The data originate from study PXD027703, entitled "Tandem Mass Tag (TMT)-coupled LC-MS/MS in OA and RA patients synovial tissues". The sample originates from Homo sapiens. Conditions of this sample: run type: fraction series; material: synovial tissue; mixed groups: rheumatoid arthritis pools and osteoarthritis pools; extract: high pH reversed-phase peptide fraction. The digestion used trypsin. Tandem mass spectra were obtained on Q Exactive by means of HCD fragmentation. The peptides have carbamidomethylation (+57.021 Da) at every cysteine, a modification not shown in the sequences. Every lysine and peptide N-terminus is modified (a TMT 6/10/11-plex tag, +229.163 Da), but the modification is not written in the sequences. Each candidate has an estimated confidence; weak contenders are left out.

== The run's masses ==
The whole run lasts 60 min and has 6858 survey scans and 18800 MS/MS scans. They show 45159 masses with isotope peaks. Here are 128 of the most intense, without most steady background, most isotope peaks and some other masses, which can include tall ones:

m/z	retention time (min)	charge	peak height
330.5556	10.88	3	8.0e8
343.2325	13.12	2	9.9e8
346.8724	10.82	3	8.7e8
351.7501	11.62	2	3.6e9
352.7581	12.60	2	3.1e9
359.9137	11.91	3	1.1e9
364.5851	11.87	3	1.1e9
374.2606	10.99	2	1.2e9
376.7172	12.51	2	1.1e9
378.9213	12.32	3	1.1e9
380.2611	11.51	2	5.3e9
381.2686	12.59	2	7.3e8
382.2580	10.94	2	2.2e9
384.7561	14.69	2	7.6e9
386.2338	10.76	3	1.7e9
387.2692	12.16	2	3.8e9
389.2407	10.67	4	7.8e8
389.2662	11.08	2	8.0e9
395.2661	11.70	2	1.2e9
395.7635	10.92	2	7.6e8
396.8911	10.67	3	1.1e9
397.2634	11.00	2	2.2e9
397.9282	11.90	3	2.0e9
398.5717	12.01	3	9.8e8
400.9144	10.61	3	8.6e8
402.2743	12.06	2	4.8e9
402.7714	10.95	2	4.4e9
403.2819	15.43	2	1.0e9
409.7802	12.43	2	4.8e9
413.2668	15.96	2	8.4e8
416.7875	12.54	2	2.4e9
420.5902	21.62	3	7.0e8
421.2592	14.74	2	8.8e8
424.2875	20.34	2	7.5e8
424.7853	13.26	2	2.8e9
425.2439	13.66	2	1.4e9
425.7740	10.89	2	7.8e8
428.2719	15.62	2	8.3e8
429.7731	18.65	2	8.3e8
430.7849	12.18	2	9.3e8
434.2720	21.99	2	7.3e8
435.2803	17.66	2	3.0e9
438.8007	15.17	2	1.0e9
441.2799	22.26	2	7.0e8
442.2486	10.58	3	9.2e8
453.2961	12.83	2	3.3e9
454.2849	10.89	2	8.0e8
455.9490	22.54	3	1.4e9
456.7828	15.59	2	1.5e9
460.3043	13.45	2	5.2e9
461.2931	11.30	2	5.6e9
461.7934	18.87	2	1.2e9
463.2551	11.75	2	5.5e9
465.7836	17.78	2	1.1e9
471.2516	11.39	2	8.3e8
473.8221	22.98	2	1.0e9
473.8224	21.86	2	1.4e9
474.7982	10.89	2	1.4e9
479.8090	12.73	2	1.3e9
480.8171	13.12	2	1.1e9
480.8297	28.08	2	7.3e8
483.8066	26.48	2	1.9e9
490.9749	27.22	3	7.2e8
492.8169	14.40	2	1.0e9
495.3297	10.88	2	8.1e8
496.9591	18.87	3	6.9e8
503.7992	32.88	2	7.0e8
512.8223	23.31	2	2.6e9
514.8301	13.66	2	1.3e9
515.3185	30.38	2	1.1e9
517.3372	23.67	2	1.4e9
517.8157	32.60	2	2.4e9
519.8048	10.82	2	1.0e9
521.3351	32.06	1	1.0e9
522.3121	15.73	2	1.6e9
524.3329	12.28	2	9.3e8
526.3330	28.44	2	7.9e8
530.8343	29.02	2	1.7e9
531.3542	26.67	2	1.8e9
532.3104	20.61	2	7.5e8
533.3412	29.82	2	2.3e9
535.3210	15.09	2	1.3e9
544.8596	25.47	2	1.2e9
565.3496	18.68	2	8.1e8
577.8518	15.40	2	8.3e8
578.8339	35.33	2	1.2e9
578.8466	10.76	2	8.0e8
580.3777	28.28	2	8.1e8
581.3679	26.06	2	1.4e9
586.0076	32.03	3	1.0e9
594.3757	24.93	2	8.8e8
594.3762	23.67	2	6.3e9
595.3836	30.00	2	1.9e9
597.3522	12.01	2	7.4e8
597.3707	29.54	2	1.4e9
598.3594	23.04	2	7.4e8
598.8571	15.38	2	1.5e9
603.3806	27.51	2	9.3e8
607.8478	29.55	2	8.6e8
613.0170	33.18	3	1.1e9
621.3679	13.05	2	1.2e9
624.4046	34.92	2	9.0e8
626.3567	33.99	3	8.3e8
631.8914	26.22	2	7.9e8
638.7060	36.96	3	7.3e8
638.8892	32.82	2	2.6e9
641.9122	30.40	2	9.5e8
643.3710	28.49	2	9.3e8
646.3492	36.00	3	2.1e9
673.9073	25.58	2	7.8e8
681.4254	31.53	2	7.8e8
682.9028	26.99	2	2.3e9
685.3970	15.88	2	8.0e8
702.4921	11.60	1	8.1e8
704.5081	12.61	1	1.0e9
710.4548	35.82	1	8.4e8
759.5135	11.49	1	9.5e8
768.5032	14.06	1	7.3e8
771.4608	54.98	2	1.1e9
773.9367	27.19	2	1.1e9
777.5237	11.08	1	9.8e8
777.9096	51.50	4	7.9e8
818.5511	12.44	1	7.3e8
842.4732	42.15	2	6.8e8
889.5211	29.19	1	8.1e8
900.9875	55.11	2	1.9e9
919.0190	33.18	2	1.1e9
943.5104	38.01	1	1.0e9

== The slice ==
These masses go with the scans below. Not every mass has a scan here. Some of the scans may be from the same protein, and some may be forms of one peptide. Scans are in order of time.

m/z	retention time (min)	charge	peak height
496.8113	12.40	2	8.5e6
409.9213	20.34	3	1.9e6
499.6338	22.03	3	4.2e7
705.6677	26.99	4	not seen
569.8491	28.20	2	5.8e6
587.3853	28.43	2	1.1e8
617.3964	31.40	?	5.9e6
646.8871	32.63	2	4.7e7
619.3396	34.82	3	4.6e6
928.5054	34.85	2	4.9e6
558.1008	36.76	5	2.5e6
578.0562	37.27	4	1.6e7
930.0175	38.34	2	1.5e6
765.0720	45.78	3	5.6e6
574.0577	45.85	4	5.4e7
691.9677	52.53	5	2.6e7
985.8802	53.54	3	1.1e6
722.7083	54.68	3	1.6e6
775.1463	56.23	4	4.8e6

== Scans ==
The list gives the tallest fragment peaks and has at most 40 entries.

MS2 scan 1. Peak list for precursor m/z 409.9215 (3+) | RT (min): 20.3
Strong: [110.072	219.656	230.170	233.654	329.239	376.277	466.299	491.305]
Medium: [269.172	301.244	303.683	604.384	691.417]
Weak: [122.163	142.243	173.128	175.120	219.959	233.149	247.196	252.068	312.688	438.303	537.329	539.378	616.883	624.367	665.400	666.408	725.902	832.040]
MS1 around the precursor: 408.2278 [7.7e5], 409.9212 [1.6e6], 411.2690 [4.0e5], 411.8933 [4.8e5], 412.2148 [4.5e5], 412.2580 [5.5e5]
Top hit: VHASLDK
Probability correct: 99%
From: Hemoglobin subunit alpha (HBA1, P69905) (or a close relative)
Peak identities:
ion	m/z
immonium H	110.072
tag ion	230.170
b2++	233.654
b3++	269.172
a1	301.244
b4-H2O++	303.683
b4++	312.688
b1	329.239
y1	376.277
a2	438.303
b2	466.299
y2	491.305
b3	537.329
y3	604.384
b4	624.367
y4	691.417

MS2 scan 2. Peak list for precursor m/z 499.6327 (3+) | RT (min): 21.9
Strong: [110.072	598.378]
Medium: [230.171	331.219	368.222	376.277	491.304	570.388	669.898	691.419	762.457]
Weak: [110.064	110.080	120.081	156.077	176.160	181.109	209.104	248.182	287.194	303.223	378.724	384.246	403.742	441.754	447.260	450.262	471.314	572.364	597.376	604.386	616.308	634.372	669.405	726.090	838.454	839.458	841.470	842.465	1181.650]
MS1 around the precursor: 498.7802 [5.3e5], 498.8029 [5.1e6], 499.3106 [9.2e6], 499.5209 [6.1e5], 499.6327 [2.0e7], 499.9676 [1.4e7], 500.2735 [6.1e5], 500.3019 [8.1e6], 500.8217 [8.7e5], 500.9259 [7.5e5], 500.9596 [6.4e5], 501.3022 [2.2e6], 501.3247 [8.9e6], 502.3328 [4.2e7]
Relative to scan 1, this peptide measures about 269.13 Da heavier. Shared peaks include that scan's y1, y2, y3 and y4. Moved by the same mass, divided by the ion's charge: scan 1's b1 to 598.378 (b4 here), b2++ to 368.222 (b5++ here), b3++ to 403.742 (b6++ here), b4++ to 447.260 (b7++ here).
Top hit: TPAVHASLDK
Probability correct: 99%
From: Hemoglobin subunit alpha (HBA1, P69905) (or a close relative)
Peak identities:
ion	m/z
immonium H	110.072
internal HA-CO	181.109
internal HA	209.104
tag ion	230.171
a1	303.223
b1	331.219
b5++	368.222
y1	376.277
b6++	403.742
b7++	447.260
y6++	450.262
a3	471.314
y2	491.304
b4	598.378
y3	604.386
y4	691.419
y5	762.457

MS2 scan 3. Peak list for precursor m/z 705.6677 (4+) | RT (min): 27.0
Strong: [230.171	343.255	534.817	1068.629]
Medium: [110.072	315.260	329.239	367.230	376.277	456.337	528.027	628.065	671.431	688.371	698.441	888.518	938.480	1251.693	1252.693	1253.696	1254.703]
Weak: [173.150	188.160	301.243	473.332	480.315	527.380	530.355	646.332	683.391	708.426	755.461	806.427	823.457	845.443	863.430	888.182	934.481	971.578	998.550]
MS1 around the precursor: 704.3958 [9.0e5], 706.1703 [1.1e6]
Top hit: HLLDDN(deam)GQDKPVKPPTK
Probability correct: 95%
From: Calpastatin (CAST, P20810)
Peak identities:
ion	m/z
immonium H	110.072
tag ion	230.171
b1	367.230
y1	376.277
b2	480.315
y8+++	528.027
y11+++	628.065
y4	671.431
b4	708.426
b5	823.457
b6	938.480

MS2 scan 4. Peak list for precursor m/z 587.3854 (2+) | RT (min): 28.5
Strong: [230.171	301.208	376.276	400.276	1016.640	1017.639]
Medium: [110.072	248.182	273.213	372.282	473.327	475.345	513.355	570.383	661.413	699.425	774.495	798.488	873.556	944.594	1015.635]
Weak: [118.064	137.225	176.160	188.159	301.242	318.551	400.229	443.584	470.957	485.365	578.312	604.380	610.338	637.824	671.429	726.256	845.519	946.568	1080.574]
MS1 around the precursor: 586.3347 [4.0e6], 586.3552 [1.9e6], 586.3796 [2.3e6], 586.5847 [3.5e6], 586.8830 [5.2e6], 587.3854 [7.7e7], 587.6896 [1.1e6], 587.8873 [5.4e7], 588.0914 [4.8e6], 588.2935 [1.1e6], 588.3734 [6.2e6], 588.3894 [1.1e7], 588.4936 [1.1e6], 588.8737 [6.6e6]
Top hit: AVLGEVK
Probability correct: 99%
From: Elongation factor 1-gamma (EEF1G, P26641)
Peak identities:
ion	m/z
tag ion	230.171
a1	273.213
b1	301.208
a2	372.282
y1	376.276
b2	400.276
y2	475.345
a3	485.365
b3	513.355
b4	570.383
y4	661.413
a5	671.429
b5	699.425
y5	774.495
b6	798.488
y6	873.556

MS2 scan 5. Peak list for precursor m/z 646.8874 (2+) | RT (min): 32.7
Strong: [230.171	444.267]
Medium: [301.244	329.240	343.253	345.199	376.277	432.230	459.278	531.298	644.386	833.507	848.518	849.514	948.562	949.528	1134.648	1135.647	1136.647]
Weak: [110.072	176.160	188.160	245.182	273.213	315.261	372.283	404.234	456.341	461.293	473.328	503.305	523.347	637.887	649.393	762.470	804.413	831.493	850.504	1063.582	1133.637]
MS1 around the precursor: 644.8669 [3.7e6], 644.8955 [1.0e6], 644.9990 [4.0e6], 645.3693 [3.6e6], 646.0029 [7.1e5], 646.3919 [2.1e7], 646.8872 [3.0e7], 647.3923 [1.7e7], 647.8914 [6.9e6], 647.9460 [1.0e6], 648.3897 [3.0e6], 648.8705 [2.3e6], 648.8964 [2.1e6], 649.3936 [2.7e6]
Top hit: DSVICLK
Probability correct: 99%
From: Complement decay-accelerating factor (CD55, P08174)
Peak identities:
ion	m/z
tag ion	230.171
b1	345.199
y1	376.277
a2	404.234
b2	432.230
a3	503.305
b3	531.298
p-H2O++	637.887
b4	644.386
y3	649.393
y4	762.470
b5	804.413

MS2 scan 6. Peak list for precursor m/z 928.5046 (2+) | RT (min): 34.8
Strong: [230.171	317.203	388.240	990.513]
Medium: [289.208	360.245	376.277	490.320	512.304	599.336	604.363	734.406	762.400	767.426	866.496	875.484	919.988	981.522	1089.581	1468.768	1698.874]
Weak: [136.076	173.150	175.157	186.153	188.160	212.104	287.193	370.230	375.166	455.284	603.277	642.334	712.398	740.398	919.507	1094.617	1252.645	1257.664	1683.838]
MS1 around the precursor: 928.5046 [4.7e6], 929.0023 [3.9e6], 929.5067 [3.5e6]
Top hit: SAPNYLDVYNNK
Probability correct: 99%
From: Protein phosphatase 3 catalytic subunit alpha (PPP3CA, Q08209) (or a close relative)
Peak identities:
ion	m/z
immonium Y	136.076
internal PN	212.104
tag ion	230.171
a1	289.208
b1	317.203
a2	360.245
b2-H2O	370.230
internal PNY	375.166
y1	376.277
b2	388.240
y2	490.320
b4	599.336
internal PNYLD	603.277
y3	604.363
a5	734.406
b5	762.400
y4	767.426
y5	866.496
b6	875.484
p-NH3++	919.988
y6	981.522
b7	990.513
b8	1089.581
y7	1094.617
b9	1252.645
y8	1257.664
y10	1468.768

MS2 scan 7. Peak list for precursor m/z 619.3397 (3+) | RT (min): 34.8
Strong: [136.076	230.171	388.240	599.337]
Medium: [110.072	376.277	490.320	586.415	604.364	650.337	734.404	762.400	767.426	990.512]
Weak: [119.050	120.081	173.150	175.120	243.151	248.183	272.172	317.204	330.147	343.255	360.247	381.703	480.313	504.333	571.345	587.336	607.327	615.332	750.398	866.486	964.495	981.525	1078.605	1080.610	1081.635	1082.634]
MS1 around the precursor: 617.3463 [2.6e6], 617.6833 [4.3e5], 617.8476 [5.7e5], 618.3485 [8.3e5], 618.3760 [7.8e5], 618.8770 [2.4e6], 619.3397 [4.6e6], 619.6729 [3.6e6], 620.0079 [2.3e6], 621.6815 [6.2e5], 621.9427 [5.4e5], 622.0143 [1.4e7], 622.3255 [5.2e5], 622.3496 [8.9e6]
The same neutral mass as scan 6, in a different charge state and at about the same time. Recurring here: scan 6's b4, b5, b7, y1, y2, y3, y4 and y6.
Top hit: SAPNYLDVYNNK
Probability correct: 99%
From: Protein phosphatase 3 catalytic subunit alpha (PPP3CA, Q08209) (or a close relative)
Peak identities:
ion	m/z
immonium Y	136.076
tag ion	230.171
b1	317.204
a2	360.247
y1	376.277
b2	388.240
y2	490.320
a4	571.345
y3-NH3	587.336
b4	599.337
y3	604.364
a5	734.404
y4-NH3	750.398
b5	762.400
y4	767.426
y6-NH3	964.495
y6	981.525
b7	990.512

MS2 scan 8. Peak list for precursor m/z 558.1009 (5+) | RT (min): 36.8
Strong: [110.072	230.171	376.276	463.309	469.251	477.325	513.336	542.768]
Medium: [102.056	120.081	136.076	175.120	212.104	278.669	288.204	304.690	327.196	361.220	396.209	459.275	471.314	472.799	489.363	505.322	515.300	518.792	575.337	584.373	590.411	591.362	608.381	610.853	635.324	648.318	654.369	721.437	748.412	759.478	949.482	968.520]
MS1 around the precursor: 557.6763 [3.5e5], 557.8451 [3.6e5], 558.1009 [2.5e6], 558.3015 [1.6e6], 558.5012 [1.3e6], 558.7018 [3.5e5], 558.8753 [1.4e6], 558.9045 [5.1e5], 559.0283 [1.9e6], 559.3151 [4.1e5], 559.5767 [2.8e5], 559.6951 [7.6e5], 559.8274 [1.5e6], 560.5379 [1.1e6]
Top hit: AVAHVDDM(ox)PNALSALSDLHAHK
Probability correct: 95%
From: Hemoglobin subunit alpha (HBA1, P69905) (or a close relative)
Peak identities:
ion	m/z
immonium H	110.072
internal PN	212.104
tag ion	230.171
b4++	304.690
y4++	361.220
y1	376.276
b7++	469.251
b3	471.314
y2	513.336
y7++	518.792
b8++	542.768
y8++	575.337
y3	584.373
y9++	610.853
b10++	648.318
y10++	654.369
y4	721.437

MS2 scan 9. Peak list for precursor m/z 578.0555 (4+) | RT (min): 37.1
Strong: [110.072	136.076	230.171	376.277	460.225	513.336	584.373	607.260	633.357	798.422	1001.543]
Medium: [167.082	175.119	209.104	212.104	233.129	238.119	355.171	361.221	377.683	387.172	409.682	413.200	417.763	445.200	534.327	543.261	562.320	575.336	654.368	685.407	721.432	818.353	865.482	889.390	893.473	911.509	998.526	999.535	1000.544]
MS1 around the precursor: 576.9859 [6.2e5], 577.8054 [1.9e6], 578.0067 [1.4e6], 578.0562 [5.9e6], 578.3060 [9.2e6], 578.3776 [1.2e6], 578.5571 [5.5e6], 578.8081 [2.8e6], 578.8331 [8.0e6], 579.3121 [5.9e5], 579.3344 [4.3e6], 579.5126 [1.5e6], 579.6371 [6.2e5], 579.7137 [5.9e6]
Compared with scan 8, this peptide measures about 477.28 Da lighter. The peaks in common include that scan's y1, y2, y3, y4, y4++, y8++ and y10++.
Top hit: DDM(ox)PNALSALSDLHAHK
Probability correct: 99%
From: Hemoglobin subunit alpha (HBA1, P69905) (or a close relative)
Peak identities:
ion	m/z
immonium H	110.072
internal HA	209.104
internal PN	212.104
tag ion	230.171
y4++	361.221
y1	376.277
y5++	417.763
b2	460.225
y2	513.336
b3-CH4SO	543.261
y8++	575.336
y3	584.373
b3	607.260
y10++	654.368
y4	721.432
b5	818.353
b6	889.390

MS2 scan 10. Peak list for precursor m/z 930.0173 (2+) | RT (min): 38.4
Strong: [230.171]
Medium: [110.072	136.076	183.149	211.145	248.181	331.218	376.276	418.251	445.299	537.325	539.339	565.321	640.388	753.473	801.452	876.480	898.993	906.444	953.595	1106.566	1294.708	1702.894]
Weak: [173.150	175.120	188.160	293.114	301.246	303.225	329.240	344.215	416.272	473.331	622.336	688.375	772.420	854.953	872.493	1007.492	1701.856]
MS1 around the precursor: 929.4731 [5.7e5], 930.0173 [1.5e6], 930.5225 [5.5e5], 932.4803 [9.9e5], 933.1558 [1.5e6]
Top hit: TSFPEDTVITYK
Probability correct: 99%
From: Complement decay-accelerating factor (CD55, P08174)
Peak identities:
ion	m/z
immonium Y	136.076
tag ion	230.171
a1	303.225
b1	331.218
y1	376.276
b2	418.251
a3	537.325
y2	539.339
b3	565.321
y3	640.388
y4	753.473
b6	906.444
y6	953.595
b7	1007.492
b8	1106.566
y9	1294.708

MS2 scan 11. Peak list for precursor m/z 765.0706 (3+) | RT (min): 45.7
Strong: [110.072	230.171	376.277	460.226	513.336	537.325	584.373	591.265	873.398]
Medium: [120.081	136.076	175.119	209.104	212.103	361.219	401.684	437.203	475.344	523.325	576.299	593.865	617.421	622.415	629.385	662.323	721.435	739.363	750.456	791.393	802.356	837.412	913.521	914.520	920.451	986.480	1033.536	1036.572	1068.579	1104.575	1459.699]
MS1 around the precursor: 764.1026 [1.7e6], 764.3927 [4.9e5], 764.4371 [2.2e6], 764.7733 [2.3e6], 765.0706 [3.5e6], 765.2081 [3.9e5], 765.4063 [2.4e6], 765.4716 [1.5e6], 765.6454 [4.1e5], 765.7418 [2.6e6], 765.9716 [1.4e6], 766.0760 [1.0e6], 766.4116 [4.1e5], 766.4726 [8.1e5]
Relative to scan 9, this peptide measures about 16.00 Da lighter. The peaks in common include scan 9's b2, y1, y2, y3, y4 and y4++. Moved by the same mass: that scan's b3 to 591.265, b5 to 802.356, b6 to 873.398.
Top hit: DDMPNALSALSDLHAHK
Probability correct: 99%
From: Hemoglobin subunit alpha (HBA1, P69905) (or a close relative)
Peak identities:
ion	m/z
immonium H	110.072
internal HA	209.104
internal PN	212.103
tag ion	230.171
y4++	361.219
y1	376.277
b2	460.226
y2	513.336
y3	584.373
b3	591.265
y4	721.435
b5	802.356
b6	873.398
b7	986.480
y7	1036.572
b12	1459.699

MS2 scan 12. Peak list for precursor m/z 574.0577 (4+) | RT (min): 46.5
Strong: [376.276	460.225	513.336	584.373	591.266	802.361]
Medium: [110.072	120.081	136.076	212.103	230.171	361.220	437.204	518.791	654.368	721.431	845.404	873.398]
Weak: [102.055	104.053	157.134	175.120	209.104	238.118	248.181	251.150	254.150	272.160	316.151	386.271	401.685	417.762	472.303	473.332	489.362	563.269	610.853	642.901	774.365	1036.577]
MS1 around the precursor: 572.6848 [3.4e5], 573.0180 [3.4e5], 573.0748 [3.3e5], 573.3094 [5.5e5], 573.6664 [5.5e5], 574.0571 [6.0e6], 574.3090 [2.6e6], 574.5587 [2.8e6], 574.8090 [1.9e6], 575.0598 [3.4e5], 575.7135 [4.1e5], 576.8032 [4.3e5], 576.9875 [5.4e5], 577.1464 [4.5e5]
Same neutral mass as scan 11, in a different charge state. Recurring here: scan 11's b5, b6, y1, y2, y3, y4, y4++ and y7.
Top hit: DDMPNALSALSDLHAHK
Probability correct: 99%
From: Hemoglobin subunit alpha (HBA1, P69905) (or a close relative)
Peak identities:
ion	m/z
immonium M	104.053
immonium H	110.072
internal HA	209.104
internal PN	212.103
tag ion	230.171
internal LH	251.150
internal ALS-H2O	254.150
internal ALS	272.160
internal LSD	316.151
y4++	361.220
y1	376.276
y5++	417.762
b2	460.225
y2	513.336
y7++	518.791
a3	563.269
y3	584.373
b3	591.266
y9++	610.853
y10++	654.368
y4	721.431
a5	774.365
b5	802.361
a6	845.404
b6	873.398
y7	1036.577

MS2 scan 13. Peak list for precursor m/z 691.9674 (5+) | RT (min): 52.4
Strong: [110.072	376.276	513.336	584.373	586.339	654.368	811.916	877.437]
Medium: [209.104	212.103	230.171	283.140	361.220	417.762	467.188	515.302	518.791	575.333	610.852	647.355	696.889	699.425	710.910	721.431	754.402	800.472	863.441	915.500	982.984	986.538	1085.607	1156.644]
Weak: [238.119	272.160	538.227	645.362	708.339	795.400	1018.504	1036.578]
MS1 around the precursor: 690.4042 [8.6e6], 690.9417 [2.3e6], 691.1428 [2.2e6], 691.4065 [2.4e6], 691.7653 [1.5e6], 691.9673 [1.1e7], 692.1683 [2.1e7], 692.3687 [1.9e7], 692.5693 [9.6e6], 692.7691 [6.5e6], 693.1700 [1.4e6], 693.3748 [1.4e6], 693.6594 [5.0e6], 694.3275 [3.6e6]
Relative to scan 12, this peptide measures about 1162.60 Da heavier. Recurring here: that scan's y3, y4, y4++, y5++, y7, y7++, y9++ and y10++.
Top hit: VADALTN(deam)AVAHVDDMPNALSALSDLHAHK
Probability correct: 99%
From: Hemoglobin subunit alpha (HBA1, P69905) (or a close relative)
Peak identities:
ion	m/z
immonium H	110.072
internal AH	209.104
internal PN	212.103
tag ion	230.171
internal ALS	272.160
internal PNA	283.140
y4++	361.220
y1	376.276
y5++	417.762
internal HVDD	467.188
y2	513.336
b3	515.302
y7++	518.791
y8++	575.333
y3	584.373
b4	586.339
y9++	610.852
y10-H2O++	645.362
b11++	647.355
y10++	654.368
b12++	696.889
b5	699.425
y11++	710.910
y4	721.431
b13++	754.402
b6	800.472
b14++	811.916
b15++	877.437
b7	915.500
b17++	982.984
b8	986.538
b18++	1018.504
y7	1036.578
b9	1085.607
b10	1156.644

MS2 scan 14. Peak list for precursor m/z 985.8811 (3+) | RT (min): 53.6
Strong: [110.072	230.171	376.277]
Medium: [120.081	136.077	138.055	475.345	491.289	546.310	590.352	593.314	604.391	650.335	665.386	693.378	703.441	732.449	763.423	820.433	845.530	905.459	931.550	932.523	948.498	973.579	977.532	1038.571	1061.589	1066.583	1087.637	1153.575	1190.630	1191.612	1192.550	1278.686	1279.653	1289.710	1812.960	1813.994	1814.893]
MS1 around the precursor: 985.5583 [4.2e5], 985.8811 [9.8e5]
Top hit: SFEGLGQLEVLTLDHNQLQEVK
Probability correct: 99%
From: Insulin-like growth factor-binding protein complex acid labile subunit (IGFALS, P35858)
Peak identities:
ion	m/z
immonium H	110.072
immonium F	120.081
tag ion	230.171
y1	376.277
y2	475.345
b3	593.314
y3	604.391
b4	650.335
y4	732.449
b5	763.423
b6	820.433
y5	845.530
b7	948.498
y6	973.579
b8	1061.589
y7	1087.637
b9	1190.630
b10	1289.710

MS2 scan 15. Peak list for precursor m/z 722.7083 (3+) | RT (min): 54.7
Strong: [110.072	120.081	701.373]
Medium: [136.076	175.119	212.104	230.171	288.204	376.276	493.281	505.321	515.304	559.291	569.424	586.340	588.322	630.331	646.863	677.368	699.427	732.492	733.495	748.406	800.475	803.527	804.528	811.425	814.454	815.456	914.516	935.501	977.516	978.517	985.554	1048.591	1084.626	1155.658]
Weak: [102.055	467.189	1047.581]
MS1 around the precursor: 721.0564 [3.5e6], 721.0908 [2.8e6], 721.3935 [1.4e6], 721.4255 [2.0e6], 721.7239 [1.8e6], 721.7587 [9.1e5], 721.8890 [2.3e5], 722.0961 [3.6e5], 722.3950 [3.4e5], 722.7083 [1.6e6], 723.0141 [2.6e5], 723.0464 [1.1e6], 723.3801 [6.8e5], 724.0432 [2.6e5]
Compared with scan 13, this peptide measures about 1289.70 Da lighter. Recurring here: that scan's b3, b4, b5 and b6.
Top hit: VADALTNAVAHVDDMPNAL
Probability correct: 99%
From: Hemoglobin subunit alpha (HBA1, P69905) (or a close relative)
Peak identities:
ion	m/z
immonium H	110.072
tag ion	230.171
internal HVDD	467.189
b3	515.304
b4	586.340
b11++	646.863
b5	699.427
b6	800.475
b14++	811.425
b7	914.516
b8	985.554
b9	1084.626
b10	1155.658

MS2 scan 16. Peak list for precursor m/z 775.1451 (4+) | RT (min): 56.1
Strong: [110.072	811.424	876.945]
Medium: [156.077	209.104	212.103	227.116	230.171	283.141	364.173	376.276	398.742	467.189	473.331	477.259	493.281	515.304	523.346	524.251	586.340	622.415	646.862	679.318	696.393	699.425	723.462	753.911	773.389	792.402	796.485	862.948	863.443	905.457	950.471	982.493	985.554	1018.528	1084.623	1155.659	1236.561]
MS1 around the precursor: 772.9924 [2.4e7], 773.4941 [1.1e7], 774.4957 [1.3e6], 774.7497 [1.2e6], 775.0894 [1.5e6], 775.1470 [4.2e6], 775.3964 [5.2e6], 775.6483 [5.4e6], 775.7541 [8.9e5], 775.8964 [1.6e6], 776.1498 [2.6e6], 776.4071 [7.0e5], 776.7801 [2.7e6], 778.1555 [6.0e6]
Relative to scan 15, this peptide measures about 931.45 Da heavier. The peaks in common include that scan's b3, b4, b5, b8, b9, b10, b11++ and b14++.
Top hit: VADALTNAVAHVDDMPNALSALSDLHAH
Probability correct: 99%
From: Hemoglobin subunit alpha (HBA1, P69905) (or a close relative)
Peak identities:
ion	m/z
immonium H	110.072
y1	156.077
y2-H2O	209.104
internal PN	212.103
y2	227.116
tag ion	230.171
internal PNA	283.141
y3	364.173
internal HVDD	467.189
y4	477.259
b3	515.304
b4	586.340
b11++	646.862
y6	679.318
b12++	696.393
b5	699.425
b13++	753.911
y7	792.402
b14++	811.424
y8	863.443
b15++	876.945
y9	950.471
b17++	982.493
b8	985.554
b9	1084.623
b10	1155.659

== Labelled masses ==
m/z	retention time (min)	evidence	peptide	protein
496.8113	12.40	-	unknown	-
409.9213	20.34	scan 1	VHASLDK	HBA1 (or a close relative)
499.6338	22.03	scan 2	TPAVHASLDK	HBA1 (or a close relative)
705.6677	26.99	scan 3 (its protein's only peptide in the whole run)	HLLDDN(deam)GQDKPVKPPTK	CAST (rests on one peptide)
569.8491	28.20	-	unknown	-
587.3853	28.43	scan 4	AVLGEVK	EEF1G
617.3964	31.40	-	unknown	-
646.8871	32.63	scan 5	DSVICLK	CD55
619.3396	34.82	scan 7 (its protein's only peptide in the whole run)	SAPNYLDVYNNK	PPP3CA (or a close relative) (rests on one peptide)
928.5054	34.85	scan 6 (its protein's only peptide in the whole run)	SAPNYLDVYNNK	PPP3CA (or a close relative) (rests on one peptide)
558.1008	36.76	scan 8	AVAHVDDM(ox)PNALSALSDLHAHK	HBA1 (or a close relative)
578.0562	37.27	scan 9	DDM(ox)PNALSALSDLHAHK	HBA1 (or a close relative)
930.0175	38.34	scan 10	TSFPEDTVITYK	CD55
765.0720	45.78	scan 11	DDMPNALSALSDLHAHK	HBA1 (or a close relative)
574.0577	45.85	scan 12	DDMPNALSALSDLHAHK	HBA1 (or a close relative)
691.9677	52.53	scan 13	VADALTN(deam)AVAHVDDMPNALSALSDLHAHK	HBA1 (or a close relative)
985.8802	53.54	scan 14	SFEGLGQLEVLTLDHNQLQEVK	IGFALS
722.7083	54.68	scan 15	VADALTNAVAHVDDMPNAL	HBA1 (or a close relative)
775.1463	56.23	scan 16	VADALTNAVAHVDDMPNALSALSDLHAH	HBA1 (or a close relative)

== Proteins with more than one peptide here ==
- Scans 1, 2, 8, 9, 11, 12, 13, 15 and 16: 7 peptides of Hemoglobin subunit alpha (HBA1, P69905). These scans cover residues 63-91 and 119-128 of its 142 residues.
- Scans 5 and 10: 2 peptides of Complement decay-accelerating factor (CD55, P08174). These scans cover residues 53-64 and 77-83 of its 381 residues.